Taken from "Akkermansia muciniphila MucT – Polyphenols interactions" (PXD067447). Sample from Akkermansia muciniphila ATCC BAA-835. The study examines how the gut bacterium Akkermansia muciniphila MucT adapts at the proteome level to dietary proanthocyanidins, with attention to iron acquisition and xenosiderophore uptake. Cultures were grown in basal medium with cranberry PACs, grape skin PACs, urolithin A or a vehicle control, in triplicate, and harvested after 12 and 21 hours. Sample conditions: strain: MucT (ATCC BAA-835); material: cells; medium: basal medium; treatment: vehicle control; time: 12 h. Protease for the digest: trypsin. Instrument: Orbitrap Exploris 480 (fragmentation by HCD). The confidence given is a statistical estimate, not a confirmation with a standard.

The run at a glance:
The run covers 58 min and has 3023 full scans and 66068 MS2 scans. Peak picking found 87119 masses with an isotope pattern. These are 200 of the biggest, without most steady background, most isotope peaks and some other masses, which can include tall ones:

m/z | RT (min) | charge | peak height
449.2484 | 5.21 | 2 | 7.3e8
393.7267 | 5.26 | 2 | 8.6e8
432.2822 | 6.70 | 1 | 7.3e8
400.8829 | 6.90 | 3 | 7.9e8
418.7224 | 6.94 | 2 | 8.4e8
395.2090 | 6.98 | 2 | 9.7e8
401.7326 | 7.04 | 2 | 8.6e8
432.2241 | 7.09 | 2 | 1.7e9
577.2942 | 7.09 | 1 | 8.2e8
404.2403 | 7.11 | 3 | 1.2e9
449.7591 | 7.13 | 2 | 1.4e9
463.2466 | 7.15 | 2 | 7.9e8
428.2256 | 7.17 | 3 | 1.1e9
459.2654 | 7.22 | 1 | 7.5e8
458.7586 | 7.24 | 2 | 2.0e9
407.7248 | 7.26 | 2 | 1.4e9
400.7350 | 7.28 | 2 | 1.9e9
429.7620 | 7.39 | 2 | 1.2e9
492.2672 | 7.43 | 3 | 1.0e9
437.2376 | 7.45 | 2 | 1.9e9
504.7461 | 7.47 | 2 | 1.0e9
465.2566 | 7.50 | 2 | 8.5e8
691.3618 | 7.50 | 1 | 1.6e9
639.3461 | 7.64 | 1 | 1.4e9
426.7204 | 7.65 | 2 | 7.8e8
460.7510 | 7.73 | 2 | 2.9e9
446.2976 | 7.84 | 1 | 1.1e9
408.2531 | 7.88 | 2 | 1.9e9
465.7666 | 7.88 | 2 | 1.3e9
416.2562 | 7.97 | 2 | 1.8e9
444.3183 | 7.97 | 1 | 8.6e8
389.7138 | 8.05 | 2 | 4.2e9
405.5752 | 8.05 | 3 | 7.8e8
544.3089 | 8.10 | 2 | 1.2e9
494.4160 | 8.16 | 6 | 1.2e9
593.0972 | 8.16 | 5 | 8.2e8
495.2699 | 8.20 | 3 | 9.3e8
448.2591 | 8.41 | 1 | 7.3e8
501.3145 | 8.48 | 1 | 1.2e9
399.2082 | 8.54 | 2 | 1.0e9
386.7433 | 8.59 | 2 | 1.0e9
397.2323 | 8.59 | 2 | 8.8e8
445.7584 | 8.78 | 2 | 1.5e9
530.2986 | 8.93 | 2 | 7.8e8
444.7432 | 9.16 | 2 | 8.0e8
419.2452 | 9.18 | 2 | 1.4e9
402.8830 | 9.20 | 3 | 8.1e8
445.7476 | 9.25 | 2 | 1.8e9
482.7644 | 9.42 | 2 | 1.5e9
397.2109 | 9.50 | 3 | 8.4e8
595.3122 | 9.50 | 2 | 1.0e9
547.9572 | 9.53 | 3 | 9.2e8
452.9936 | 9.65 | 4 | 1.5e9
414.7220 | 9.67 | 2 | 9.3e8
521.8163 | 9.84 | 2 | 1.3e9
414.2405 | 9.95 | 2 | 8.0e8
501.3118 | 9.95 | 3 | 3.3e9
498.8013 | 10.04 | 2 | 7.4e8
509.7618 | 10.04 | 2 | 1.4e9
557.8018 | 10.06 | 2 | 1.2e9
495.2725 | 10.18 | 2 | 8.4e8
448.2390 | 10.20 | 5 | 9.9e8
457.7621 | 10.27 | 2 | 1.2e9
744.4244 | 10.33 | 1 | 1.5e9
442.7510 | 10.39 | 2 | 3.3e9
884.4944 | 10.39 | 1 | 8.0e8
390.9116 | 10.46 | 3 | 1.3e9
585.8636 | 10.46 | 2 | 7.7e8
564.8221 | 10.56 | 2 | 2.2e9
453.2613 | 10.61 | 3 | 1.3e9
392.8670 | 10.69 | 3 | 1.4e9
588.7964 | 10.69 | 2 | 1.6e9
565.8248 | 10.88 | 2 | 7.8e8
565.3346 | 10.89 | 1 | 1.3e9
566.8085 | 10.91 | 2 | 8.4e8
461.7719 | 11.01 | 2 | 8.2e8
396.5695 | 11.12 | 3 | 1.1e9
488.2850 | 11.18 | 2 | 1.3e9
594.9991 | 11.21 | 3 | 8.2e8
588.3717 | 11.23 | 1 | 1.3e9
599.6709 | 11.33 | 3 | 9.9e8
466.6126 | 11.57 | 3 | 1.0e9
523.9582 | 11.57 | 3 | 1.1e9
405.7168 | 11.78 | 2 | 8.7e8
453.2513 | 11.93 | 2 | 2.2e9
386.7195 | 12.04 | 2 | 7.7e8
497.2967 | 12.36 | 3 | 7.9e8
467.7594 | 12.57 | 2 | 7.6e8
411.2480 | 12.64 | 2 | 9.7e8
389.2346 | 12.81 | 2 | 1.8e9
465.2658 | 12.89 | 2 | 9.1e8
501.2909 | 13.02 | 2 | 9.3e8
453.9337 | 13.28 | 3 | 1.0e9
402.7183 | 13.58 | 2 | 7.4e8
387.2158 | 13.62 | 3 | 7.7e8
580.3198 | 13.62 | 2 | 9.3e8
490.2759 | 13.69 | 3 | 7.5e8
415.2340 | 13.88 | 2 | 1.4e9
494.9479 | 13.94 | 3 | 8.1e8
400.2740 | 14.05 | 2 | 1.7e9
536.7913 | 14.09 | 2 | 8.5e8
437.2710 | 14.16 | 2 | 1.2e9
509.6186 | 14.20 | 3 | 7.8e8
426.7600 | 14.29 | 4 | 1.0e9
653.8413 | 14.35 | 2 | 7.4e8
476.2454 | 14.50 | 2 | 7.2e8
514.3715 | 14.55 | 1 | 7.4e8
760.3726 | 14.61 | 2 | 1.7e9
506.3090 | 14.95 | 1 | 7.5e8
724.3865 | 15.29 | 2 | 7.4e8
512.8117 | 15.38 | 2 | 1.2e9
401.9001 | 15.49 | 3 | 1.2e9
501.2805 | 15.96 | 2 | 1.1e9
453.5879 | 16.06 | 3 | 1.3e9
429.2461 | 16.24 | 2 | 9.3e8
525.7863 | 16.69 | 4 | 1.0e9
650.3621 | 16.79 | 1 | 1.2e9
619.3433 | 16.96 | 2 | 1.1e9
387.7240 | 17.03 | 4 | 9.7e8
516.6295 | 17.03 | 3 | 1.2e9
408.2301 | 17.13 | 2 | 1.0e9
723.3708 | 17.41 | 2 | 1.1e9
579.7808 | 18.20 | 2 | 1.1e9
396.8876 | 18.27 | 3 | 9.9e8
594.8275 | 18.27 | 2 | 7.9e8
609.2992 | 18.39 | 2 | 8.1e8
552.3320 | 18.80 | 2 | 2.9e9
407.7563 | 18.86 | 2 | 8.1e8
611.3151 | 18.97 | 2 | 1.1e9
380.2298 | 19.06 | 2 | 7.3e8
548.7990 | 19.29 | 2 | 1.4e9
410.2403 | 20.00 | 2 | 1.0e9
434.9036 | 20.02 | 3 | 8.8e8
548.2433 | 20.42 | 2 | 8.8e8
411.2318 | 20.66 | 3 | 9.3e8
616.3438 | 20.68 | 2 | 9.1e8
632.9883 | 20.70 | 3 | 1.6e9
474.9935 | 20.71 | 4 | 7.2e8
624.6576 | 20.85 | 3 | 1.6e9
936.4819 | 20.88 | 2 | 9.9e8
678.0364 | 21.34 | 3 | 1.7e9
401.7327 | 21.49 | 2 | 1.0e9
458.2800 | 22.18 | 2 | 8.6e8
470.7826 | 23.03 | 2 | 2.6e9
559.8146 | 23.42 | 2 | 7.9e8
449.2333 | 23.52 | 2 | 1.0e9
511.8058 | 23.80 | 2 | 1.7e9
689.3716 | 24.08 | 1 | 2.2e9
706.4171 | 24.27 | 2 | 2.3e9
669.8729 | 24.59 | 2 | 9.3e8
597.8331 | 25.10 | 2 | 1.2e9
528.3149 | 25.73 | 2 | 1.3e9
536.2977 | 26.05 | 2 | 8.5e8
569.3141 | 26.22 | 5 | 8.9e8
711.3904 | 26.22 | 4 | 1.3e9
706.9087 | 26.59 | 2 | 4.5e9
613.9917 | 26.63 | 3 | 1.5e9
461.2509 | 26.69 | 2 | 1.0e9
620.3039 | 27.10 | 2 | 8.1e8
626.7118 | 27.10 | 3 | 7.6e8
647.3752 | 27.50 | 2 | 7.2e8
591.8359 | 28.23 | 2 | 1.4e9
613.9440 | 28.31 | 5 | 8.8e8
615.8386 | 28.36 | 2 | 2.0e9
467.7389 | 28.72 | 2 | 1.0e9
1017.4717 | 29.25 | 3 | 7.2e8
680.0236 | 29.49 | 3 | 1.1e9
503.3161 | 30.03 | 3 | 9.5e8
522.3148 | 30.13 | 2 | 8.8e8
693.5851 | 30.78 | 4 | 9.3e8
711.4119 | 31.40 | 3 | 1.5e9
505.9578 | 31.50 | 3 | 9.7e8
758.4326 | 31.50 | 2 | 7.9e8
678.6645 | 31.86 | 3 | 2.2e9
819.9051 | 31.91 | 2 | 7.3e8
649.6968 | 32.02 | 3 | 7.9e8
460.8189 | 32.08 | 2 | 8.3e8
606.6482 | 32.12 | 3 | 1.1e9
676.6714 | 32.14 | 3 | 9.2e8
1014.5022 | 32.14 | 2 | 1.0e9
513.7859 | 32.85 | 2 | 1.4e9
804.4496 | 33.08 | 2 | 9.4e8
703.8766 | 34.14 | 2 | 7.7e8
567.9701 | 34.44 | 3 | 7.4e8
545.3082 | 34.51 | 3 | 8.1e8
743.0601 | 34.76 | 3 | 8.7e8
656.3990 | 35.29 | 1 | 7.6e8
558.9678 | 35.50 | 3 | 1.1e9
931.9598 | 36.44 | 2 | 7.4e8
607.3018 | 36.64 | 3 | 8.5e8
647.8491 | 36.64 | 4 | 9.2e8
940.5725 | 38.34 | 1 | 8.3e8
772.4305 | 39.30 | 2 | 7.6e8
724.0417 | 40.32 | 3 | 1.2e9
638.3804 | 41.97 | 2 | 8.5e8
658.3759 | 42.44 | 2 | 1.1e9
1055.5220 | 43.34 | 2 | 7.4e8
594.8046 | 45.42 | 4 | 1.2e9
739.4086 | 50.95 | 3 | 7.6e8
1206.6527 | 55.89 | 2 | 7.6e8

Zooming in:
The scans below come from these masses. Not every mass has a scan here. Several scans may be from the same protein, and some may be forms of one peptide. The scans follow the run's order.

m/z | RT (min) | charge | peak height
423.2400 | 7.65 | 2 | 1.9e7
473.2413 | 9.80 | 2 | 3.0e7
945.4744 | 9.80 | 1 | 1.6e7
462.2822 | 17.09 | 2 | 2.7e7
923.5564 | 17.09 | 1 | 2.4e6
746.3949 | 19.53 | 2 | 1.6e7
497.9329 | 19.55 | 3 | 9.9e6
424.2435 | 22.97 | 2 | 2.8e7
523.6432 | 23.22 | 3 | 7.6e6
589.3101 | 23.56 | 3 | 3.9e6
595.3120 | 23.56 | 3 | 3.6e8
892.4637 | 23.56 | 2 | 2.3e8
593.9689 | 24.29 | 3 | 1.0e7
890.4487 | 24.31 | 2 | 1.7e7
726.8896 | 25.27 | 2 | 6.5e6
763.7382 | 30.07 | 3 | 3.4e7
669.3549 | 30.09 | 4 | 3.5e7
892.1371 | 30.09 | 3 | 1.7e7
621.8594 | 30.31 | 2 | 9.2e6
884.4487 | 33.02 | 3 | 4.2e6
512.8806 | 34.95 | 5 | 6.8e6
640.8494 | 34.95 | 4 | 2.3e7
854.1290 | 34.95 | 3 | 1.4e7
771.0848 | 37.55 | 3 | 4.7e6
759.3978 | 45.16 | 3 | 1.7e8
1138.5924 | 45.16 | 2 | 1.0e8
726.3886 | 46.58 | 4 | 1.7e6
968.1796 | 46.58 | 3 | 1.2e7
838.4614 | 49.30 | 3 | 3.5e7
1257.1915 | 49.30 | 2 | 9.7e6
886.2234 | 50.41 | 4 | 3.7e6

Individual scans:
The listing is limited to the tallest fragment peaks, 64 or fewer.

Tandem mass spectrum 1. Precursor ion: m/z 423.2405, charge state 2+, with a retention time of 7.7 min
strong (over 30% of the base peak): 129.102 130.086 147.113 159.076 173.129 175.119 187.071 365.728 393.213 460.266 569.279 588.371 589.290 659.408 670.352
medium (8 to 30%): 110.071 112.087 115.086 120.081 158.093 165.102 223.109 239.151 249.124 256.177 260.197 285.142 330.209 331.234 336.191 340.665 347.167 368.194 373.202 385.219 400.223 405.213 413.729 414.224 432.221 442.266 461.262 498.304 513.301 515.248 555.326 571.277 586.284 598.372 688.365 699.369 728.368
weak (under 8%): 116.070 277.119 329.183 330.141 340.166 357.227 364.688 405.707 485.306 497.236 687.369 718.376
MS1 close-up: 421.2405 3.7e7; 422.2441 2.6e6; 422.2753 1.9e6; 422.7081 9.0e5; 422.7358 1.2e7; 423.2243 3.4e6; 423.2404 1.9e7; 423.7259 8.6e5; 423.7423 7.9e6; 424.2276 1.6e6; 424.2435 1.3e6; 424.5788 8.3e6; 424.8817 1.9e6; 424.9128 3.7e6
Suggested sequence: DAAKEALK (very high, 99%)
Protein: Protein RecA (recA, B2UPW5)
Peak annotations: y1-H2O at 129.102, y6 at 659.408, y1 at 147.113, a2 at 159.076, b2 at 187.071, y7++ at 365.728, y1-NH3 at 130.086, y5 at 588.371, b6 at 586.284, b5-H2O++ at 249.124, y6++ at 330.209, y4-H2O at 442.266, y3 at 331.234, b5 at 515.248, b4-H2O at 368.194, y2 at 260.197, b7 at 699.369, int AKE at 329.183, b5-H2O at 497.236
Likely also present: VREIGDR [z=2] - y1 at 175.119, b2 at 256.177, y3 at 347.167, b3 at 385.219, b4 at 498.304, b5 at 555.326, b6 at 670.352

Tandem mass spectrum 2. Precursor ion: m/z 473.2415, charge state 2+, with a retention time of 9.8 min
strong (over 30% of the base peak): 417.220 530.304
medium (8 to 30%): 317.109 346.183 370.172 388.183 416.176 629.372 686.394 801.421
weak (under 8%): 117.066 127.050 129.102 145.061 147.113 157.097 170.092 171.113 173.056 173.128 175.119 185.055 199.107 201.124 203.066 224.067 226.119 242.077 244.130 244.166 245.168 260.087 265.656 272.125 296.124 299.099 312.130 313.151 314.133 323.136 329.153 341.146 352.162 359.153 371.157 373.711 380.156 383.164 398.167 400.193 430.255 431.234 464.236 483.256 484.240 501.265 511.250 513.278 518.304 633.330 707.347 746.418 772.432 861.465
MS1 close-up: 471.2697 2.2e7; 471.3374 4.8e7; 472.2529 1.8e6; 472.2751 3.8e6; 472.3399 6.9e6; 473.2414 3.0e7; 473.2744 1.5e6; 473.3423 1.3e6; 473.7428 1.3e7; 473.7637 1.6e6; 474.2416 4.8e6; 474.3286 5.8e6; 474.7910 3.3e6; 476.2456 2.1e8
Suggested sequence: GSDGVIAGNR (very high, 99%)
Protein: Protein RecA (recA, B2UPW5)
Peak annotations: y5 at 530.304, y4 at 417.220, y7 at 686.394, y3 at 346.183, a5 at 388.183, y8 at 801.421, y6 at 629.372, b4 at 317.109, b5 at 416.176, b3-H2O at 242.077, b2 at 145.061, int GV-CO at 129.102, y1 at 175.119, b5-H2O at 398.167, b3 at 260.087, int DGV at 272.125, b4-H2O at 299.099, a2 at 117.066, b2-H2O at 127.050, y5-NH3 at 513.278, y3-NH3 at 329.153, y4-NH3 at 400.193, y5++ at 265.656, int GV at 157.097, b6-H2O at 511.250, int SD-H2O at 185.055, int SD at 203.066, int DG at 173.056, precursor-H2O++ at 464.236, int SDGV at 359.153

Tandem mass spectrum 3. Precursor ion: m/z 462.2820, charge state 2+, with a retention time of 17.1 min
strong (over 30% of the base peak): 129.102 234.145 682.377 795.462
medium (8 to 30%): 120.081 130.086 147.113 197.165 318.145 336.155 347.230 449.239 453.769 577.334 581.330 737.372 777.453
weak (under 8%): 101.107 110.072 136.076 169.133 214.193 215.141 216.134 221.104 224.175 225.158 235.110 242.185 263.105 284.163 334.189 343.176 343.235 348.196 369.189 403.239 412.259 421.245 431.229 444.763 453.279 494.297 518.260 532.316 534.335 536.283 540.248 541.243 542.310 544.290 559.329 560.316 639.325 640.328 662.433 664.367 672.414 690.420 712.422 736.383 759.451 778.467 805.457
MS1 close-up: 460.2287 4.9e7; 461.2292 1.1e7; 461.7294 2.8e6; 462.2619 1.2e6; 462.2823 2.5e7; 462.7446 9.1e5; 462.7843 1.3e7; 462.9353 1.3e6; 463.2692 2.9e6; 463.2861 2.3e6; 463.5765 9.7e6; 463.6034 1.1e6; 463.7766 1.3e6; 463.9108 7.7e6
Suggested sequence: KLTSFISK (very high, 99%)
Protein: Protein RecA (recA, B2UPW5)
Peak annotations: y1-H2O at 129.102, y6 at 682.377, y7 at 795.462, y2 at 234.145, precursor-NH3++ at 453.769, y1 at 147.113, y5 at 581.330, int LTSF at 449.239, int TSF at 336.155, y1-NH3 at 130.086, y3 at 347.230, int TSF-H2O at 318.145, b5 at 577.334, b7 at 777.453, imm. F at 120.081, y2-H2O at 216.134, precursor-H2O++ at 453.279, a1 at 101.107, b2 at 242.185, y4 at 494.297, b6 at 690.420, b2-NH3 at 225.158, y6-H2O at 664.367, b2-H2O at 224.175, b5-H2O at 559.329, b6-H2O at 672.414, b4-H2O at 412.259, int LT at 215.141, b3 at 343.235, a2 at 214.193

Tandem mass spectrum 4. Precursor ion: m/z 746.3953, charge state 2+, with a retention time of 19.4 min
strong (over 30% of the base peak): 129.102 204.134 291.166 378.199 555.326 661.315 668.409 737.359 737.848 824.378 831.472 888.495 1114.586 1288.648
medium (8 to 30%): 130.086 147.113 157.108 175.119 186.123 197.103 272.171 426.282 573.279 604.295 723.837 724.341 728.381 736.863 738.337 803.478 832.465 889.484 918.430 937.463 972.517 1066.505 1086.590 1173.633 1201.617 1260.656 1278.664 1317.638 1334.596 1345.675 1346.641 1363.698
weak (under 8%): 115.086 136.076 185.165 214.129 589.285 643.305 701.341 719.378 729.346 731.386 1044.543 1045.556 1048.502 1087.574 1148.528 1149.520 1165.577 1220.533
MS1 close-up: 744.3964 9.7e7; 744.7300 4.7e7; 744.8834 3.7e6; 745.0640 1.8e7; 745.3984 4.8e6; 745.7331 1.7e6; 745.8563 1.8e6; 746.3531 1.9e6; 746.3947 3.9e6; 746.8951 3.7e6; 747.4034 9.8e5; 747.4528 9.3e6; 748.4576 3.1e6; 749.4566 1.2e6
Suggested sequence: GRIVEIYGPESSGK (very high, 99%)
Protein: Protein RecA (recA, B2UPW5)
Peak annotations: b7 at 831.472, b8 at 888.495, b10 at 1114.586, y4 at 378.199, y7 at 661.315, b6 at 668.409, y1-H2O at 129.102, y2 at 204.134, y3 at 291.166, y8 at 824.378, b5 at 555.326, b12 at 1288.648, b11 at 1201.617, y6 at 604.295, y1 at 147.113, b13 at 1345.675, a10 at 1086.590, y9 at 937.463, a7 at 803.478, y10 at 1066.505, y12-H2O at 1260.656, b2-NH3 at 197.103, b4 at 426.282, y12 at 1278.664, y1-NH3 at 130.086, y2-H2O at 186.123, a11 at 1173.633, b2 at 214.129, imm. Y at 136.076, y10-H2O at 1048.502, y11 at 1165.577, y7-H2O at 643.305
Likely also present: RWTEQMGPQMAR [z=2] - y1 at 175.119, b4 at 573.279, b5 at 701.341, y8 at 918.430, y11 at 1334.596

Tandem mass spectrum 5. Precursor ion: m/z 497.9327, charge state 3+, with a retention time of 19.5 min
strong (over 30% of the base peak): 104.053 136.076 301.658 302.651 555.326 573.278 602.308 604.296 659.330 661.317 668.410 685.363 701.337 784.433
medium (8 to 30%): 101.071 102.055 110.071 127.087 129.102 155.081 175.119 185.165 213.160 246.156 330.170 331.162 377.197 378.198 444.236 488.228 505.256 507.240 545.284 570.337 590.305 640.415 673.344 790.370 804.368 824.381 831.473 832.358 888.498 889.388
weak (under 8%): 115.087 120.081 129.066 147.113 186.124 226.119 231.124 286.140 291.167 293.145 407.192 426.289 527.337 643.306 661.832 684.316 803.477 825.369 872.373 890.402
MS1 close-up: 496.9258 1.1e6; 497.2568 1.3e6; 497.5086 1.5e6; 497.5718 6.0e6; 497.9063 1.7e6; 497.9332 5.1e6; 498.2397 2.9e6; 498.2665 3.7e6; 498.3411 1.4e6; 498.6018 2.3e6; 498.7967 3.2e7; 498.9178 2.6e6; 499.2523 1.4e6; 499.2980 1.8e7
Same neutral mass as scan 4, at another charge and at about the same time. Shared peaks include scan 4's b7, b8, y1, y3, y4, y6, y7 and y8.
Suggested sequence: GRIVEIYGPESSGK (very high, 99%)
Protein: Protein RecA (recA, B2UPW5)
Peak annotations: imm. Y at 136.076, b5 at 555.326, y7 at 661.317, b6 at 668.410, y6 at 604.296, y6++ at 302.651, y8 at 824.381, y1-H2O at 129.102, y4 at 378.198, a6 at 640.415, y5 at 507.240, b13++ at 673.344, imm. E at 102.055, b8 at 888.498, b7 at 831.473, y7++ at 331.162, y2-H2O at 186.124, a7 at 803.477, y3 at 291.167, y1 at 147.113, y7-H2O at 643.306
Likely also present: RWTEQMGPQMAR [z=3] - y1 at 175.119, y2 at 246.156, y3 at 377.197, b3 at 444.236, y4 at 505.256, b4 at 573.278, y5 at 602.308, y6 at 659.330, b5 at 701.337, y7 at 790.370

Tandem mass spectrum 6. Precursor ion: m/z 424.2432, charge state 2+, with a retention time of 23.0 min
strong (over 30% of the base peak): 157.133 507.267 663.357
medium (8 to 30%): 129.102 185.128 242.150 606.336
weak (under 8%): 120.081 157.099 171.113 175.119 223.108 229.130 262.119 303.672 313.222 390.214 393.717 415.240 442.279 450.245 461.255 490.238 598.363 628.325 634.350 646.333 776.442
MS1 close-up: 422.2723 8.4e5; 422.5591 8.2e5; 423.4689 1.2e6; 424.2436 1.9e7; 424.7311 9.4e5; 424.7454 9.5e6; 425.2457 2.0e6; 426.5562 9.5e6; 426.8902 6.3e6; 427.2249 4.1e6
Suggested sequence: ALGVGGFAR (very high, 99%)
Protein: Protein RecA (recA, B2UPW5)
Peak annotations: y7 at 663.357, y5 at 507.267, a2 at 157.133, b2 at 185.128, b3 at 242.150, y6 at 606.336, int GV-CO at 129.102, y4 at 450.245, y1 at 175.119, y7-NH3 at 646.333, y5-NH3 at 490.238, int GV at 157.099, y8 at 776.442, y2-NH3 at 229.130, int LG at 171.113, imm. F at 120.081, precursor-H2O++ at 415.240, y6++ at 303.672, int GGF at 262.119

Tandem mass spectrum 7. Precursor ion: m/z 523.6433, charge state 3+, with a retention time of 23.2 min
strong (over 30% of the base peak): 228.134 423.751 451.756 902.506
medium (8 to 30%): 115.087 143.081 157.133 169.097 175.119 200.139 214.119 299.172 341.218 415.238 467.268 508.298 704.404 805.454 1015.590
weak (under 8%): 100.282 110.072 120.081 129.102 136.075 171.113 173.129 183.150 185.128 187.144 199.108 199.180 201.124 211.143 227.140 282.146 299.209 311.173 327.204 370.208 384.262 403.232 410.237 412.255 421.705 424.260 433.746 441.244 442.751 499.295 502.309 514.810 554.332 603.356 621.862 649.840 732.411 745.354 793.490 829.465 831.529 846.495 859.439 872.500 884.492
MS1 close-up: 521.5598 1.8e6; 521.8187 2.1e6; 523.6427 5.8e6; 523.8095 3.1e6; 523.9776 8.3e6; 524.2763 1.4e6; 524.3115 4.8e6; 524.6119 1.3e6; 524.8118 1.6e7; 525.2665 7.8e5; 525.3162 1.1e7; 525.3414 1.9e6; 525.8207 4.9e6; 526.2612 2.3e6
Suggested sequence: unknown

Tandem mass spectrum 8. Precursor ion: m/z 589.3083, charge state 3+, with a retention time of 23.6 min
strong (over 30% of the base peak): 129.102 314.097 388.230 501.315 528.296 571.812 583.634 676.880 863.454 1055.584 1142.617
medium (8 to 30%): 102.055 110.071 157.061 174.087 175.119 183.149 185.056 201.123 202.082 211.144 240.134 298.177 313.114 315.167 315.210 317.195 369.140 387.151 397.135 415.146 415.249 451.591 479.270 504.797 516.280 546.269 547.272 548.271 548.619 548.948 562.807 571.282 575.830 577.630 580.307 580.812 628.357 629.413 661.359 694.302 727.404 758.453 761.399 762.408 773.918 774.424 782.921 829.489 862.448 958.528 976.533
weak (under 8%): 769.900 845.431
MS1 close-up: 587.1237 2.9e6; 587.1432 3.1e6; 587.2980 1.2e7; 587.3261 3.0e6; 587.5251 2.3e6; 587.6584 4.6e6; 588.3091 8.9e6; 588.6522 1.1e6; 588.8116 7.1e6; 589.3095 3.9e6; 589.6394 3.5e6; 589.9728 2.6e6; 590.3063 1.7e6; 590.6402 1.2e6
Suggested sequence: SNE[Dehydrated]TPLSPEAEKLAAAR (high, 85%)
Protein: Protein RecA (recA, B2UPW5)
Peak annotations: y11++ at 571.812, y13++ at 676.880, y10++ at 528.296, y10 at 1055.584, y5 at 501.315, precursor-NH3+++ at 583.634, y4 at 388.230, y11 at 1142.617, b2 at 202.082, y12++ at 628.357, int PL-CO at 183.149, int PLS at 298.177, y6 at 629.413, y8 at 829.489, int PL at 211.144, y7 at 758.453, int LS at 201.123, y14++ at 727.404, y1 at 175.119, a2 at 174.087, y15-H2O++ isotope at 774.424, b3 at 313.114, y15++ at 782.921, y15-H2O++ at 773.918, y8++ at 415.249, y11-H2O++ at 562.807, imm. E at 102.055, y9 at 958.528, y3 at 317.195, y6++ at 315.210, b2-NH3 at 185.056, b7-NH3 at 694.302, b4-NH3 at 397.135

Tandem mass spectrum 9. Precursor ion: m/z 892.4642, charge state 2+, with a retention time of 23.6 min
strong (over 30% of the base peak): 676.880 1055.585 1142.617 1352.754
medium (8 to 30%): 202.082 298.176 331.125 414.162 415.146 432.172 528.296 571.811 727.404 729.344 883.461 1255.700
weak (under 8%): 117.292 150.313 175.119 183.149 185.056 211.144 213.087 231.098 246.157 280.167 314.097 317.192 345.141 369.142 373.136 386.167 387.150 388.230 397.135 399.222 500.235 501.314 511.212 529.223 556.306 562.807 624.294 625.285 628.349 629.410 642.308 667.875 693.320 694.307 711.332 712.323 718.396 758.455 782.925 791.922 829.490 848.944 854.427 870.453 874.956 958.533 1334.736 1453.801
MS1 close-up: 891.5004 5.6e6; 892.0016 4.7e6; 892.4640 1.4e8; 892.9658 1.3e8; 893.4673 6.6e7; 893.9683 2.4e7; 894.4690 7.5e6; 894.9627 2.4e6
Relative to scan 8, this peptide measures about 18.01 Da heavier. The peaks in common include scan 8's y9, y10, y10++, y11, y11++, y12++, y13++ and y14++. Shifted by that mass, divided by the ion's charge: that scan's b3 to 331.125, y15++ to 791.922.
Suggested sequence: SNETPLSPEAEKLAAAR (very high, 99%)
Protein: Protein RecA (recA, B2UPW5)
Peak annotations: y10 at 1055.585, y13++ at 676.880, y13 at 1352.754, y11 at 1142.617, b3 at 331.125, y14++ at 727.404, b4 at 432.172, b2 at 202.082, y11++ at 571.811, int PLS at 298.176, precursor-H2O++ at 883.461, b4-NH3 at 415.146, y10++ at 528.296, b7 at 729.344, y12 at 1255.700, b4-H2O at 414.162, y8 at 829.490, y15++ at 791.922, y6 at 629.410, y13-H2O++ at 667.875, b7-H2O at 711.332, y4 at 388.230, y14 at 1453.801, b3-NH3 at 314.097, b6 at 642.308, y5 at 501.314, int PL-CO at 183.149, y3 at 317.192, int PL at 211.144, y15-H2O++ at 782.925, y7 at 758.455, b2-NH3 at 185.056, y9 at 958.533, y1 at 175.119, int ET at 231.098, b5 at 529.223, int NET at 345.141, b6-H2O at 624.294, y11-H2O++ at 562.807, b5-H2O at 511.212, y14-H2O++ at 718.396, int ET-H2O at 213.087, y13-H2O at 1334.736, y16++ at 848.944, int TPLS at 399.222, b6-NH3 at 625.285, int PLS-H2O at 280.167, y12++ at 628.349, y2 at 246.157

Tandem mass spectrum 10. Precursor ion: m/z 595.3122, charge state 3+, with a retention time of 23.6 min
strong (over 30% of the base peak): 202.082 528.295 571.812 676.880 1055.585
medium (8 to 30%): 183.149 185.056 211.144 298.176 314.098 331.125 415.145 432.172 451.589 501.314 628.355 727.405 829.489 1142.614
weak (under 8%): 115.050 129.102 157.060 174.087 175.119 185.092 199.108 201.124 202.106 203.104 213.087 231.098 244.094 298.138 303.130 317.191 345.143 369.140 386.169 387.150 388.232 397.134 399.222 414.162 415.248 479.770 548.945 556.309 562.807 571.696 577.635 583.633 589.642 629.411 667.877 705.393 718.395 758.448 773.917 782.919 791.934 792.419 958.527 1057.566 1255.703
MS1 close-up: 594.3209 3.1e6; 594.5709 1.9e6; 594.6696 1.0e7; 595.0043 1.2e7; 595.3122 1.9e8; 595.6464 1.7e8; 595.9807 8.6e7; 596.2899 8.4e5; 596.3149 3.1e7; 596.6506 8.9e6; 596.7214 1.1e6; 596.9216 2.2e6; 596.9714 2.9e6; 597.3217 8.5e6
Same neutral mass as scan 9, in a different charge state and at about the same time. Recurring here: that scan's y10, y10++, y11, y11++, y12, y12++, y13++ and y14++.
Suggested sequence: SNETPLSPEAEKLAAAR (very high, 99%)
Protein: Protein RecA (recA, B2UPW5)
Peak annotations: y13++ at 676.880, y11++ at 571.812, y10 at 1055.585, y10++ at 528.295, b2 at 202.082, y11 at 1142.614, y14++ at 727.405, b3 at 331.125, int PLS at 298.176, int PL-CO at 183.149, y12++ at 628.355, int PL at 211.144, b2-NH3 at 185.056, b4-NH3 at 415.145, b3-NH3 at 314.098, b4 at 432.172, y8 at 829.489, y5 at 501.314, y11-H2O++ at 562.807, y13-H2O++ at 667.877, y4 at 388.232, y7 at 758.448, y6 at 629.411, int ET-H2O at 213.087, int SP at 185.092, y12 at 1255.703, b4-H2O at 414.162, y9 at 958.527, y14-H2O++ at 718.395, y15-H2O++ at 782.919, a2 at 174.087, int TPLS at 399.222, y9++ at 479.770, int ET at 231.098, int TP at 199.108, y8++ at 415.248, int NET at 345.143, y3 at 317.191, y1 at 175.119, a3 at 303.130, int NE at 244.094, int PEA at 298.138, int ET-CO at 203.104, int LS at 201.124

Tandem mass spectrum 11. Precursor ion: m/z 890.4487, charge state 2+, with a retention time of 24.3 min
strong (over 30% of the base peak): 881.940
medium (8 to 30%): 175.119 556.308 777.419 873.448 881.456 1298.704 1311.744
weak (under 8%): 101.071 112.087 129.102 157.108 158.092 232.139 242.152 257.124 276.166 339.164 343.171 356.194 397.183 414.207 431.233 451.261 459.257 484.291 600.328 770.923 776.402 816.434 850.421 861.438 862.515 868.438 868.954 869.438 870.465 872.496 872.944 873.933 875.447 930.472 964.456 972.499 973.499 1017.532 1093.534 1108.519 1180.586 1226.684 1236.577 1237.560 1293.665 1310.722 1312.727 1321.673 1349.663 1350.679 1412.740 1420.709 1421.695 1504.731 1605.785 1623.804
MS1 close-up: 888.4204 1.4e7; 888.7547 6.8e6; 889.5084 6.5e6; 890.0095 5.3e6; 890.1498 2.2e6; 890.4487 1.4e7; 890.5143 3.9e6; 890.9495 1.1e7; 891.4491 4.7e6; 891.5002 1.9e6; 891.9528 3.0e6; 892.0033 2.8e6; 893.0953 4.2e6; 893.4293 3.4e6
Suggested sequence: RGSWISYNGSQIAQGR (very high, 99%)
Protein: Protein RecA (recA, B2UPW5)
Peak annotations: precursor-NH3++ at 881.940, precursor-H2O++ at 881.456, y1 at 175.119, y11 at 1180.586, b11 at 1236.577, b5 at 600.328, y1-H2O at 157.108, y15 at 1623.804, b12 at 1349.663, imm. Q at 101.071, b13 at 1420.709, int QI at 242.152, y8 at 816.434, b8 at 964.456, imm. R-NH3 at 112.087, y3-NH3 at 343.171, y9 at 930.472, a12 at 1321.673, int AQG at 257.124, y4 at 431.233, y12 at 1293.665, b10 at 1108.519, y1-NH3 at 158.092, y4-NH3 at 414.207, b15 at 1605.785, b7 at 850.421, y10 at 1093.534, y2 at 232.139

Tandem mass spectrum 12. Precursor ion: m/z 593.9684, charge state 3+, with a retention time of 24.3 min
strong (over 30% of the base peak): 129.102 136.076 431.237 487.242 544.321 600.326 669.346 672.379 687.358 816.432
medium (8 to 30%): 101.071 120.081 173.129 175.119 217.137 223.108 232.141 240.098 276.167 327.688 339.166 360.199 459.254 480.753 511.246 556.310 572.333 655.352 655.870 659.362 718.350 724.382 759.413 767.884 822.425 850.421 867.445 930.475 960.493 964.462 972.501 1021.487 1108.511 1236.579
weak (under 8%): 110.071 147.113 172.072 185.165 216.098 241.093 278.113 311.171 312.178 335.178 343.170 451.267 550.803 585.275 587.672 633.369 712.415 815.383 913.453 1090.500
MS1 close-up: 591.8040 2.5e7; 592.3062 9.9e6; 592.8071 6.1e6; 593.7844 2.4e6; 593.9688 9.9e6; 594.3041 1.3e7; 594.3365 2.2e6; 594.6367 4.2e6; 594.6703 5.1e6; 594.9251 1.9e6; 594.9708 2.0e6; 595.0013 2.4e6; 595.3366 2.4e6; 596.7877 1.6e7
The same neutral mass as scan 11, in a different charge state and at about the same time. Recurring here: scan 11's b8, b10, b11, y1, y2, y4, y8 and y9.
Suggested sequence: RGSWISYNGSQIAQGR (very high, 99%)
Protein: Protein RecA (recA, B2UPW5)
Peak annotations: y4 at 431.237, y5 at 544.321, imm. Y at 136.076, b6 at 687.358, b5 at 600.326, y6 at 672.379, y8 at 816.432, b4 at 487.242, b6-H2O at 669.346, b7 at 850.421, y9 at 930.475, y3 at 360.199, b9++ at 511.246, a5 at 572.333, y7 at 759.413, imm. Q at 101.071, b11 at 1236.579, a7 at 822.425, y2 at 232.141, b9 at 1021.487, y6-NH3 at 655.352, b8 at 964.462, y1 at 175.119, b10 at 1108.511, a6 at 659.362, b10-H2O at 1090.500, y9-NH3 at 913.453, int NG at 172.072, y3-NH3 at 343.170, int SQ at 216.098, b6-H2O++ at 335.178, int YN at 278.113

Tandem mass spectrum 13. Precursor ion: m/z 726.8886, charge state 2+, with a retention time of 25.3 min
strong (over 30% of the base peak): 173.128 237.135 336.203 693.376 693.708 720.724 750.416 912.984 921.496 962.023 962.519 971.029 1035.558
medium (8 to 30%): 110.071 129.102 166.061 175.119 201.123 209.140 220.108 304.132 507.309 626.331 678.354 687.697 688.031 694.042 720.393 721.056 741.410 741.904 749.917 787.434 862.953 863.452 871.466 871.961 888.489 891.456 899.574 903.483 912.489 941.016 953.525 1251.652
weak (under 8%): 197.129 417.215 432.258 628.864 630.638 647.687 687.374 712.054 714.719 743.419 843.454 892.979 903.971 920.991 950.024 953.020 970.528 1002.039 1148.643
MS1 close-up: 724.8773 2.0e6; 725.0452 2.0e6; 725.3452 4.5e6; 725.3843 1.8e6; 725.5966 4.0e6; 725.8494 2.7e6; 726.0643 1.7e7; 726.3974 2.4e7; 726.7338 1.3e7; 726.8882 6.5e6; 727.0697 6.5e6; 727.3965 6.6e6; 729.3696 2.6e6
Suggested sequence: TVCIFTNQIREK via the M+1 peak (very high, 99%)
Protein: Protein RecA (recA, B2UPW5)
Peak annotations: a2 at 173.128, y8 at 1035.558, b3 at 304.132, y10 at 1251.652, y7 at 888.489, b2 at 201.123, y10++ at 626.331, y1-H2O at 129.102, y7-NH3 at 871.466, y6 at 787.434, b4 at 417.215, y3 at 432.258, y9 at 1148.643

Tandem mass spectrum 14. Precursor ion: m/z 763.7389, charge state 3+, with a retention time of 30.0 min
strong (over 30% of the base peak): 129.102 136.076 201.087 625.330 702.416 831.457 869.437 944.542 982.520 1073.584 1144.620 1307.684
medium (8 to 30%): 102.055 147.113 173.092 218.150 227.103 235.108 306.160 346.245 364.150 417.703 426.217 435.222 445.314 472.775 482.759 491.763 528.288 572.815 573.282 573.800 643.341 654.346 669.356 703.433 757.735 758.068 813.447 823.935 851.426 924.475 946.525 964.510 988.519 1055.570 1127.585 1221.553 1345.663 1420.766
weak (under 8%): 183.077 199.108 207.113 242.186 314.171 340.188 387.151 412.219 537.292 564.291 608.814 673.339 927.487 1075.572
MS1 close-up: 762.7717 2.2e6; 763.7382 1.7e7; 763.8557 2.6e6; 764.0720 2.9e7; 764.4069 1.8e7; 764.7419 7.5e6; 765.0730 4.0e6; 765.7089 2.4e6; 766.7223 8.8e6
Suggested sequence: EALKSNPELYAEIEEQVKAK (very high, 99%)
Protein: Protein RecA (recA, B2UPW5)
Peak annotations: imm. Y at 136.076, y7 at 831.457, b9 at 982.520, b8 at 869.437, y10 at 1144.620, y9 at 1073.584, y1-H2O at 129.102, y8 at 944.542, b6-H2O at 625.330, y6 at 702.416, y11 at 1307.684, b2 at 201.087, b9-H2O at 964.510, y3 at 346.245, b8++ at 435.222, b9++ at 491.763, b8-H2O at 851.426, b6 at 643.341, precursor-NH3+++ at 758.068, y2 at 218.150, b8-H2O++ at 426.217, y10++ at 572.815, y11++ at 654.346, y4 at 445.314, y8++ at 472.775, a2 at 173.092, int PE at 227.103, int YAE at 364.150, y17++ at 988.519, y14++ at 823.935, a1 at 102.055, b9-H2O++ at 482.759, b12 at 1345.663, y1 at 147.113, precursor-H2O+++ at 757.735, y16++ at 924.475, int YA at 235.108, y9-H2O at 1055.570, y9-H2O++ at 528.288, y12 at 1420.766, y7-H2O at 813.447, int PEL at 340.188, b11++ at 608.814, y9++ at 537.292, int YA-CO at 207.113, b10-H2O++ at 564.291, b2-H2O at 183.077, int LK at 242.186, b12++ at 673.339, b3 at 314.171, int PE-CO at 199.108, int EEQ at 387.151

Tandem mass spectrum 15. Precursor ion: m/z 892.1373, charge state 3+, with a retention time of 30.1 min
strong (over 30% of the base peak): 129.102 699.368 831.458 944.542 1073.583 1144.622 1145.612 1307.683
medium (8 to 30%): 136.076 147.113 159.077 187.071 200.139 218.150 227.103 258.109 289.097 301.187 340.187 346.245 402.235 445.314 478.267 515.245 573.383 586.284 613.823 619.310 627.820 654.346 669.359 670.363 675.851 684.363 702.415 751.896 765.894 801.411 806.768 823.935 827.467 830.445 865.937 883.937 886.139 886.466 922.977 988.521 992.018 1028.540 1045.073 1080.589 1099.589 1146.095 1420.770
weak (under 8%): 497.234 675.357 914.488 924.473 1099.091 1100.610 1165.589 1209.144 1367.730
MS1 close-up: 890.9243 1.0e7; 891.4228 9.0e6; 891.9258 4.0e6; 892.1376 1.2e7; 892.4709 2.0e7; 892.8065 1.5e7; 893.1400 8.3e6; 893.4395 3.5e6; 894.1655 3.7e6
Against scan 14, this peptide measures about 385.20 Da heavier. Recurring here: scan 14's y9, y10, y11, y11++, y12, y14++, y16++ and y17++. Moved by the same mass, divided by the ion's charge: scan 14's b2 to 586.284 (b6 here), b3 to 699.368 (b7 here), b6 to 1028.540 (b10 here), b8++ to 627.820 (b12++ here), b9 to 1367.730 (b13 here).
Suggested sequence: DAAKEALKSNPELYAEIEEQVKAK (very high, 99%)
Protein: Protein RecA (recA, B2UPW5)
Peak annotations: y1-H2O at 129.102, y10 at 1144.622, y9 at 1073.583, y11 at 1307.683, y7 at 831.458, y8 at 944.542, b7 at 699.368, b13++ at 684.363, b12++ at 627.820, precursor-NH3+++ at 886.466, b16++ at 865.937, b10 at 1028.540, y3 at 346.245, b2 at 187.071, b6 at 586.284, y6 at 702.415, b5 at 515.245, y2 at 218.150, y14++ at 823.935, int PE at 227.103, b14++ at 765.894, y12 at 1420.770, y2-H2O at 200.139, y19++ at 1080.589, b15++ at 801.411, int PEL at 340.187, y17++ at 988.521, precursor-H2O+++ at 886.139, y4 at 445.314, b3 at 258.109, b13-NH3++ at 675.851, imm. Y at 136.076, y11++ at 654.346, a2 at 159.077, b8 at 827.467, b12-NH3++ at 619.310, y18++ at 1045.073, y1 at 147.113, b13-H2O++ at 675.357, y16++ at 924.473, b13 at 1367.730, b5-H2O at 497.234, y21++ at 1209.144, b9 at 914.488

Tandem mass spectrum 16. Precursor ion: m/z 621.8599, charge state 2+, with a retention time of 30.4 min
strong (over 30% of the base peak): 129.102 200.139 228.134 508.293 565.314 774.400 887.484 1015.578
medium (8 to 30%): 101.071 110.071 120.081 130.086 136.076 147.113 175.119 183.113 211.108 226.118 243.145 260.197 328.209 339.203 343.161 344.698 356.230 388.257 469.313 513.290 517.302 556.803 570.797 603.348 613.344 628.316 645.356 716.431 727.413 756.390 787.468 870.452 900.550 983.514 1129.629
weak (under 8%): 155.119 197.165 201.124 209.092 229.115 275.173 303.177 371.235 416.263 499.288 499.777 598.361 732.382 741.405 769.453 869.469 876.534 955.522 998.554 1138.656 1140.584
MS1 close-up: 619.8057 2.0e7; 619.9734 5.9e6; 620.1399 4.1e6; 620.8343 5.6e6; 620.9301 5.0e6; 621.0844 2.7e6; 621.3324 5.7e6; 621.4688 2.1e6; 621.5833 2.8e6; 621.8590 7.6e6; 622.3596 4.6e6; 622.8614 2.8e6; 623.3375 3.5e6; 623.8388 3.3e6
Suggested sequence: NLDLALSQIQK (very high, 99%)
Protein: Protein RecA (recA, B2UPW5)
Peak annotations: y1-H2O at 129.102, y9 at 1015.578, a2 at 200.139, b2 at 228.134, y9++ at 508.293, y7 at 787.468, y1 at 147.113, y6 at 716.431, precursor-NH3++ at 613.344, y5 at 603.348, b3 at 343.161, y8 at 900.550, imm. Q at 101.071, b2-NH3 at 211.108, y3 at 388.257, y1-NH3 at 130.086, y4-NH3 at 499.288, y7-H2O at 769.453, y9-NH3++ at 499.777, y9-NH3 at 998.554, y2 at 275.173

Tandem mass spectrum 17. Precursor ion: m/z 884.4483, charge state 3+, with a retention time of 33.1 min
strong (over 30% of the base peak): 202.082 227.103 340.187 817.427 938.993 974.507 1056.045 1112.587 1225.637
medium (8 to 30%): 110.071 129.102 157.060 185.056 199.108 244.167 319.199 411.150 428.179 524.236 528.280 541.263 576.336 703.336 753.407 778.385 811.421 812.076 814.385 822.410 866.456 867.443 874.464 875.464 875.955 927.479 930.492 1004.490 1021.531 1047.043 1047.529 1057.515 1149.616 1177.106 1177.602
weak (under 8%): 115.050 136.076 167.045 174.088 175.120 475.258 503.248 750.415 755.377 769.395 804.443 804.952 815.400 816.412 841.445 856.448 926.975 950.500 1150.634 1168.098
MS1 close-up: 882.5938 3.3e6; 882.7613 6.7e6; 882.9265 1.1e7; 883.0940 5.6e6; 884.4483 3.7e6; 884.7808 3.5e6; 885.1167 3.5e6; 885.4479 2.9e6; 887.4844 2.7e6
Suggested sequence: SNPELYAEIEEQVKAKMDEKTAK (very high, 99%)
Protein: Protein RecA (recA, B2UPW5)
Peak annotations: y18++ at 1056.045, y21+++ at 817.427, y17++ at 974.507, int PE at 227.103, y19++ at 1112.587, y21++ at 1225.637, int PEL at 340.187, b2 at 202.082, y16++ at 938.993, y1-H2O at 129.102, y20++ isotope at 1177.602, b4-NH3 at 411.150, y15++ at 874.464, int PE-CO at 199.108, b4 at 428.179, y20++ at 1177.106, y5 at 576.336, y9 at 1021.531, y10 at 1149.616, b5-NH3 at 524.236, y18-NH3++ at 1047.529, y16-NH3++ at 930.492, y7 at 822.410, y13++ at 753.407, int PELYAE at 703.336, b2-NH3 at 185.056, y18-H2O++ at 1047.043, y3 at 319.199, b5 at 541.263, imm. Y at 136.076, y8 at 950.500, a2 at 174.088, int PELY at 503.248, y20-H2O++ at 1168.098

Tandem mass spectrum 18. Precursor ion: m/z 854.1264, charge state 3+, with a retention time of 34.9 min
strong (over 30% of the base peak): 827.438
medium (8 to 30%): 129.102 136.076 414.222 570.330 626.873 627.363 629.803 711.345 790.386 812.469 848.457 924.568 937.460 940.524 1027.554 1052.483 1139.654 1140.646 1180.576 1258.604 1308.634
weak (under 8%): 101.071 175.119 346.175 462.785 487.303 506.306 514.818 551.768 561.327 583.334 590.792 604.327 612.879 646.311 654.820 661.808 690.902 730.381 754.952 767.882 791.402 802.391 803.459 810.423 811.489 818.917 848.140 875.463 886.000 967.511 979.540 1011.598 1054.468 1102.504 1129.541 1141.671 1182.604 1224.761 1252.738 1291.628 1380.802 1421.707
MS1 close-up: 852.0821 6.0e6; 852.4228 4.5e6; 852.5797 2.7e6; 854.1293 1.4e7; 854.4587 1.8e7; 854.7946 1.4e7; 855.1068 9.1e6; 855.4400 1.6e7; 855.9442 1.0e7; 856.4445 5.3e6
Suggested sequence: KRNLDLALSQIQKDFGENAIMR (very high, 99%)
Protein: Protein RecA (recA, B2UPW5)
Peak annotations: y9 at 1052.483, b18-NH3++ at 1027.554, precursor-NH3+++ at 848.457, y10 at 1180.576, y8 at 937.460, b10++ at 570.330, y11 at 1308.634, y7 at 790.386, b14++ at 812.469, b5 at 627.363, b11++ at 626.873, b10 at 1139.654, b8 at 924.568, y10++ at 590.792, b12++ at 690.902, y1 at 175.119, y17++ at 967.511, b11 at 1252.738, y12 at 1421.707, b7 at 811.489, b13++ at 754.952, b8++ at 462.785, b10-H2O++ at 561.327, y11-NH3++ at 646.311, y5 at 604.327, b15++ at 886.000, y11++ at 654.820, b12 at 1380.802, y11-NH3 at 1291.628, b14-H2O++ at 803.459, imm. Q at 101.071, y14++ at 818.917, b9 at 1011.598, y15++ at 875.463, b9++ at 506.306

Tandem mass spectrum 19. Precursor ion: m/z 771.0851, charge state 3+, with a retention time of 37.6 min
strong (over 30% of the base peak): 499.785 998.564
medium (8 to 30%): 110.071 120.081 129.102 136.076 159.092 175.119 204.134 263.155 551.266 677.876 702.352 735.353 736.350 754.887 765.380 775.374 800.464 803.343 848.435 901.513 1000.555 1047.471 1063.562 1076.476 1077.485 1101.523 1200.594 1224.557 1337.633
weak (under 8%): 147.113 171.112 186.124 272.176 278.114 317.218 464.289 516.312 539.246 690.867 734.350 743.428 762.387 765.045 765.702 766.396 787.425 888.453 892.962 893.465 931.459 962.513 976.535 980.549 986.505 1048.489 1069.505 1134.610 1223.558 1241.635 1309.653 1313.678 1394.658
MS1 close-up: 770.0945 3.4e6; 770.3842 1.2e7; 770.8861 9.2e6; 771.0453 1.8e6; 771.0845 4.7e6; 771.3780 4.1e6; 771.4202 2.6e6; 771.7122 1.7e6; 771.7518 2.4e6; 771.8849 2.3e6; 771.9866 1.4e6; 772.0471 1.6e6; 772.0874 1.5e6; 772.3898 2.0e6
Suggested sequence: LGDNVKMEVDVIPTGNLLIDR (very high, 99%)
Protein: Protein RecA (recA, B2UPW5)
Peak annotations: y9 at 998.564, y9++ at 499.785, b10 at 1101.523, b10++ at 551.266, b11 at 1200.594, y1 at 175.119, y7 at 800.464, y8 at 901.513, b2 at 171.112, b9 at 986.505, y9-H2O at 980.549, y4 at 516.312, b12 at 1313.678
Likely also present: GGIREFDWDFIGK [z=2] - y1 at 147.113, y2 at 204.134, y3 at 317.218, y4 at 464.289, b7 at 775.374, b9 at 1076.476

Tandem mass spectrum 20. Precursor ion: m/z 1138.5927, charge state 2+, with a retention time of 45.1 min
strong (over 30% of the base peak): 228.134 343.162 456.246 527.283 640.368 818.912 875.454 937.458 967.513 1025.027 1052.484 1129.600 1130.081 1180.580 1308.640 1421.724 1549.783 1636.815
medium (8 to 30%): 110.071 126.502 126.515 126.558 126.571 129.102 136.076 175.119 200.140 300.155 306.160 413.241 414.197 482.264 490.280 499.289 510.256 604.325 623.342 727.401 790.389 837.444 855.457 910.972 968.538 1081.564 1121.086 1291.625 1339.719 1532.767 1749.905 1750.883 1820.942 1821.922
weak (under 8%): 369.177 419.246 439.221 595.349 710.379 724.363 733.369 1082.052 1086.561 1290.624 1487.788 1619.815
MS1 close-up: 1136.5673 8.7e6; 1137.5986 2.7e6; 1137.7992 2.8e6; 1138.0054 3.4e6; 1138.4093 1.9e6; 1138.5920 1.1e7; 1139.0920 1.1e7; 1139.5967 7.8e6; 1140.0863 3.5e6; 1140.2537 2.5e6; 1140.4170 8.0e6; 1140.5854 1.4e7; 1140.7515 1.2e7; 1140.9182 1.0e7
Relative to scan 18, the neutral mass is about 284.19 Da lighter. Shared peaks include that scan's y8, y9, y10, y11, y12, y14++, y15++ and y17++. Moved by the same mass: scan 18's b8 to 640.368 (b6 here), b9 to 727.401 (b7 here), b10 to 855.457 (b8 here), b11 to 968.538 (b9 here).
Suggested sequence: NLDLALSQIQKDFGENAIMR (very high, 99%)
Protein: Protein RecA (recA, B2UPW5)
Peak annotations: precursor-NH3++ at 1130.081, y11 at 1308.640, b5 at 527.283, y14 at 1636.815, y8 at 937.458, y9 at 1052.484, y17++ at 967.513, y10 at 1180.580, b3 at 343.162, b2 at 228.134, y12 at 1421.724, b4 at 456.246, b6 at 640.368, y15++ at 875.454, y18++ at 1025.027, y14++ at 818.912, y13 at 1549.783, y16++ at 910.972, y7 at 790.389, y5 at 604.325, y1 at 175.119, y15 at 1749.905, a2 at 200.140, b12 at 1339.719, b9 at 968.538, b5-NH3 at 510.256, b8 at 855.457, b7 at 727.401, y2 at 306.160, b6-NH3 at 623.342, y19++ at 1081.564, y16 at 1820.942, a5 at 499.289, b8-H2O at 837.444, int DLA at 300.155, y13-NH3 at 1532.767, y4 at 490.280, int LDLA at 413.241, y3 at 419.246, b7-NH3 at 710.379, b4-NH3 at 439.221, y6 at 733.369, y11-H2O at 1290.624

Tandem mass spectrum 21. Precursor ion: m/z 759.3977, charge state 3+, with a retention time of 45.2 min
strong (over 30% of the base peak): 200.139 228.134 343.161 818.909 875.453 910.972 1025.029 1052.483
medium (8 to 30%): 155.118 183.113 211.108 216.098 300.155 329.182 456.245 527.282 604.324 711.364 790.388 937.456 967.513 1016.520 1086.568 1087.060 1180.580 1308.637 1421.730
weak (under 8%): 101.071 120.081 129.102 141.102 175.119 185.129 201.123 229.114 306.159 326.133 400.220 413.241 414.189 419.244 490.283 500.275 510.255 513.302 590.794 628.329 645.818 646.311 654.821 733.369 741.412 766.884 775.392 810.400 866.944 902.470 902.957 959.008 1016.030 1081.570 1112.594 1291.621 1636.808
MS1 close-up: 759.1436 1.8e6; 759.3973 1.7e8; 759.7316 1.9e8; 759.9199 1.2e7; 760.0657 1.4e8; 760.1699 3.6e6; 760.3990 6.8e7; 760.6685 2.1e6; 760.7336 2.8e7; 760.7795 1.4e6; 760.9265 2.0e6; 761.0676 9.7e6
Same neutral mass as scan 20, in a different charge state and at about the same time. The peaks in common include that scan's y12, y14, y14++, y15++, y16++, y17++, y18++ and y19++.
Suggested sequence: NLDLALSQIQKDFGENAIMR (very high, 99%)
Protein: Protein RecA (recA, B2UPW5)
Peak annotations: a2 at 200.139, y18++ at 1025.029, b2 at 228.134, y16++ at 910.972, b3 at 343.161, y14++ at 818.909, y15++ at 875.453, y9 at 1052.483, y7 at 790.388, y17++ at 967.513, y11 at 1308.637, y8 at 937.456, y10 at 1180.580, int DLA at 300.155, int LS-H2O at 183.113, y5 at 604.324, y12 at 1421.730, y18-NH3++ at 1016.520, b4 at 456.245, int SQ at 216.098, b2-NH3 at 211.108, b5 at 527.282, int LSQ at 329.182, y12++ at 711.364, y1 at 175.119, y13++ at 775.392, y13-NH3++ at 766.884, int LDLA at 413.241, y10++ at 590.794, y2 at 306.159, y3 at 419.244, y18-H2O++ at 1016.030, y11-NH3++ at 646.311, y6 at 733.369, y11-NH3 at 1291.621, int LS at 201.123, int LA at 185.129, y4 at 490.283, y15-NH3++ at 866.944, b3-NH3 at 326.133, y14 at 1636.808, y11-H2O++ at 645.818, b5-NH3 at 510.255, y14-NH3++ at 810.400, int ALSQ at 400.220, imm. Q at 101.071, imm. F at 120.081, y11++ at 654.821, y17-NH3++ at 959.008, y19++ at 1081.570

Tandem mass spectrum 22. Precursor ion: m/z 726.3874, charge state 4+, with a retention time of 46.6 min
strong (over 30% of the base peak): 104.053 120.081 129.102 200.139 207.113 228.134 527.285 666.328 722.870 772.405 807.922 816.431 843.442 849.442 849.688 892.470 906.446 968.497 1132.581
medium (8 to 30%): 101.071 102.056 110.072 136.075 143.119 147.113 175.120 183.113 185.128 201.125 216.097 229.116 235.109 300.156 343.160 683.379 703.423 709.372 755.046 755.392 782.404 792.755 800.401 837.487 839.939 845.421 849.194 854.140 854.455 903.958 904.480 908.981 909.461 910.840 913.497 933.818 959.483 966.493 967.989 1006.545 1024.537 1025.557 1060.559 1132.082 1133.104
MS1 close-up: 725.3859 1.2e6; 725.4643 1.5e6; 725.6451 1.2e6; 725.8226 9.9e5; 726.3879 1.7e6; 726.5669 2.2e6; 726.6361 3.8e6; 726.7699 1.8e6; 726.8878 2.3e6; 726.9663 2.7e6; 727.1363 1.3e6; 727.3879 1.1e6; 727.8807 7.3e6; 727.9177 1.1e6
Compared with scan 21, the neutral mass is about 626.35 Da heavier. Recurring here: scan 21's b2, b3 and b5. Moved by the same mass, divided by the ion's charge: scan 21's y10++ to 903.958 (y16++ here), y11++ to 967.989 (y17++ here), y12++ to 1024.537 (y18++ here), y14++ to 1132.082 (y20++ here).
Suggested sequence: NLDLALSQIQKDFGENAIMRLGDNVK (high, 90%)
Protein: Protein RecA (recA, B2UPW5)
Peak annotations: a2 at 200.139, y1-H2O at 129.102, imm. F at 120.081, b14++ at 772.405, y24+++ at 892.470, b2 at 228.134, b5 at 527.285, y22+++ at 816.431, y20++ isotope at 1132.581, y17++ isotope at 968.497, imm. M at 104.053, y21+++ at 792.755, b3 at 343.160, y20+++ at 755.046, int DLA at 300.156, y17++ at 967.989, y16++ at 903.958, y20++ at 1132.082, y17-NH3++ at 959.483, imm. Q at 101.071, y18++ at 1024.537, y1 at 147.113, y14++ at 782.404, imm. E at 102.056

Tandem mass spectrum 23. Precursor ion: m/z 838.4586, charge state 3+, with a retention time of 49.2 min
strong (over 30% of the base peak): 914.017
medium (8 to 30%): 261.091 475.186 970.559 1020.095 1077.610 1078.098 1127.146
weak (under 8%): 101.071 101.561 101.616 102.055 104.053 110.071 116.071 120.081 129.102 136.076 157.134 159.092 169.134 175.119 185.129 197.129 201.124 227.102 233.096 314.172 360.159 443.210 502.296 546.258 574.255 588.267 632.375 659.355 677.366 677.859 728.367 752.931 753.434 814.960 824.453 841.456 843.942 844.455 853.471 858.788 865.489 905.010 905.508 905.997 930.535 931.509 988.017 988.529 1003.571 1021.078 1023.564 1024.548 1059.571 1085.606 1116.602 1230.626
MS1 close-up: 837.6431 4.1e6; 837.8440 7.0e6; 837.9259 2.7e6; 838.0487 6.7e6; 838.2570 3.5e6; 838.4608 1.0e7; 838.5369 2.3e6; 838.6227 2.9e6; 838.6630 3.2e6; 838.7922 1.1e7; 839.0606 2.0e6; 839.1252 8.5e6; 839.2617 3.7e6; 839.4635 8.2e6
Suggested sequence: MEVDVIPTGNLLIDRALGVGGFAR (high, 90%)
Protein: Protein RecA (recA, B2UPW5)
Peak annotations: y18++ at 914.017, y19++ at 970.559, y21++ at 1077.610, b2 at 261.091, b4 at 475.186, y22++ at 1127.146, y20++ at 1020.095, b5 at 574.255, imm. F at 120.081, a2 at 233.096, y18-NH3++ at 905.508, imm. M at 104.053, a5 at 546.258, imm. E at 102.055, y10++ at 502.296, b3 at 360.159, int VDV at 314.172, int AL-CO at 157.134, y10 at 1003.571, y1 at 175.119, y17++ at 865.489, int AL at 185.129, y16++ at 814.960, y18-H2O++ at 905.010, b20-H2O++ at 1023.564

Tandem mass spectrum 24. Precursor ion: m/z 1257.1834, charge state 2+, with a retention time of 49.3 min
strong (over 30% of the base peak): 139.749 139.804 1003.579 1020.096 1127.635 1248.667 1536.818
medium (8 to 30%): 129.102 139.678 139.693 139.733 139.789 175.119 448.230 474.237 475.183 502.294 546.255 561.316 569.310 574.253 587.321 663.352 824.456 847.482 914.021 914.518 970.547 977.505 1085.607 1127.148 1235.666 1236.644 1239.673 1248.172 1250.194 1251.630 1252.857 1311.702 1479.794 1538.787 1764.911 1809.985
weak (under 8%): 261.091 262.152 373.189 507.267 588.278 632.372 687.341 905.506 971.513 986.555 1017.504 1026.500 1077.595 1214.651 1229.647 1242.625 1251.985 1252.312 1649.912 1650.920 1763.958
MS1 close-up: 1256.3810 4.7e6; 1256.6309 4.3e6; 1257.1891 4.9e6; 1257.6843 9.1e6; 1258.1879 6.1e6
Same neutral mass as scan 23, at another charge and at about the same time. The peaks in common include scan 23's b5, y1, y10, y18++, y19++, y20++, y21++ and y22++.
Suggested sequence: MEVDVIPTGNLLIDRALGVGGFAR (high, 90%)
Protein: Protein RecA (recA, B2UPW5)
Peak annotations: y20++ at 1020.096, y10 at 1003.579, precursor-NH3++ at 1248.667, b5 at 574.253, y22++ at 1127.148, b4 at 475.183, y1 at 175.119, y18++ isotope at 914.518, y18++ at 914.021, y18-NH3 at 1809.985, y9 at 847.482, precursor-H2O++ at 1248.172, a5 at 546.255, y19++ at 970.547, y7 at 663.352, y21++ at 1077.595, b6 at 687.341, b2 at 261.091, y10-NH3 at 986.555, y18-NH3++ at 905.506, y5 at 507.267, y12-NH3 at 1214.651
Likely also present: MLQTLYNLGPAPEPNLTVLWSR [z=2] - y2 at 262.152, b3 at 373.189, y3 at 448.230, b4 at 474.237, y4 at 561.316, b5 at 587.321, b8 at 977.505, y9 at 1085.607, y11 at 1311.702, y13 at 1479.794, y14 at 1536.818

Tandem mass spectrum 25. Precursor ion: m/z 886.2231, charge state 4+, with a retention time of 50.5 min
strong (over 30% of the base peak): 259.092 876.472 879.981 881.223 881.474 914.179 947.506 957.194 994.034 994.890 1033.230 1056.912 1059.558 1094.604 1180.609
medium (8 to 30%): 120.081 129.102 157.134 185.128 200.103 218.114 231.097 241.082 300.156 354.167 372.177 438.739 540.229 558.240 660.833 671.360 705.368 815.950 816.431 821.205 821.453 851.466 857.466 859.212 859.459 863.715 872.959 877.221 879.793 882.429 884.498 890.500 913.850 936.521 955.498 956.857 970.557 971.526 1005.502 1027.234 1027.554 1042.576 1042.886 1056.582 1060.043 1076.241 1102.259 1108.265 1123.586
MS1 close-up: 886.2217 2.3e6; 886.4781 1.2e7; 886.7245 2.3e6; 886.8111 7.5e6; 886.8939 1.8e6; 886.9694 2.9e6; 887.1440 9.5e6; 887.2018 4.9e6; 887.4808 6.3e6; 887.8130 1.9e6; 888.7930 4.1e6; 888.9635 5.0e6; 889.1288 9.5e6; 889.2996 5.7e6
Suggested sequence: TTLTLTAIAQAQKSGGLAAFIDVEHALDPQYAAR (low, 60%)
Protein: Protein RecA (recA, B2UPW5), if the peptide is right
Peak annotations: y27+++ at 947.506, y6 at 705.368, y10-H2O at 1123.586, b19-H2O++ at 890.500, imm. F at 120.081, y31+++ at 1076.241

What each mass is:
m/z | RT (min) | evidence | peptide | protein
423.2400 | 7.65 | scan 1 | DAAKEALK | recA
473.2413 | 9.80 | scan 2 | GSDGVIAGNR | recA
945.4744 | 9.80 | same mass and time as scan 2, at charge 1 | GSDGVIAGNR | recA
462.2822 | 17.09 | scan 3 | KLTSFISK | recA
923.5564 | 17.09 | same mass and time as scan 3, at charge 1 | KLTSFISK | recA
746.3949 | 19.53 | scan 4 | GRIVEIYGPESSGK | recA
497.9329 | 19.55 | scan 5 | GRIVEIYGPESSGK | recA
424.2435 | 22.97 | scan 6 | ALGVGGFAR | recA
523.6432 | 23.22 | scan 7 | not assigned | -
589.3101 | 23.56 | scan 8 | SNE[Dehydrated]TPLSPEAEKLAAAR | recA
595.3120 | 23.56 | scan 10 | SNETPLSPEAEKLAAAR | recA
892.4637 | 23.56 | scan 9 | SNETPLSPEAEKLAAAR | recA
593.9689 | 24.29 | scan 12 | RGSWISYNGSQIAQGR | recA
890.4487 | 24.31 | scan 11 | RGSWISYNGSQIAQGR | recA
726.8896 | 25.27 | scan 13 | TVCIFTNQIREK via the M+1 peak | recA
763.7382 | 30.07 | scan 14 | EALKSNPELYAEIEEQVKAK | recA
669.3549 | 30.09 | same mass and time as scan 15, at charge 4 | DAAKEALKSNPELYAEIEEQVKAK | recA
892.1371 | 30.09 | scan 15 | DAAKEALKSNPELYAEIEEQVKAK | recA
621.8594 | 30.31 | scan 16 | NLDLALSQIQK | recA
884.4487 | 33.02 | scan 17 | SNPELYAEIEEQVKAKMDEKTAK | recA
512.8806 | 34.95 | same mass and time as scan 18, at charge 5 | KRNLDLALSQIQKDFGENAIMR | recA
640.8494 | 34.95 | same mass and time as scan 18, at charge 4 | KRNLDLALSQIQKDFGENAIMR | recA
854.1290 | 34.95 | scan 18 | KRNLDLALSQIQKDFGENAIMR | recA
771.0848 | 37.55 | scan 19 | LGDNVKMEVDVIPTGNLLIDR | recA
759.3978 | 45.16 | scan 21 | NLDLALSQIQKDFGENAIMR | recA
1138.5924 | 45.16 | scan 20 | NLDLALSQIQKDFGENAIMR | recA
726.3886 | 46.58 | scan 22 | NLDLALSQIQKDFGENAIMRLGDNVK | recA
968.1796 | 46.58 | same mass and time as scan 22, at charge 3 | NLDLALSQIQKDFGENAIMRLGDNVK | recA
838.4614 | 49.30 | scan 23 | MEVDVIPTGNLLIDRALGVGGFAR | recA
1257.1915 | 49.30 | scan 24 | MEVDVIPTGNLLIDRALGVGGFAR | recA
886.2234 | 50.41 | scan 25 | TTLTLTAIAQAQKSGGLAAFIDVEHALDPQYAAR (uncertain) | recA, if the peptide is right

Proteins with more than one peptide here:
- Scans 1, 2, 3, 4, 5, 6, 8, 9, 10, 11, 12, 13, 14, 15, 16, 17, 18, 19, 20, 21, 22, 23 and 24: 17 peptides of Protein RecA (recA, B2UPW5). These scans cover residues 2-84, 189-196, 199-210, 245-254 and 300-346 of its 346 residues. Scan 25 may belong here too.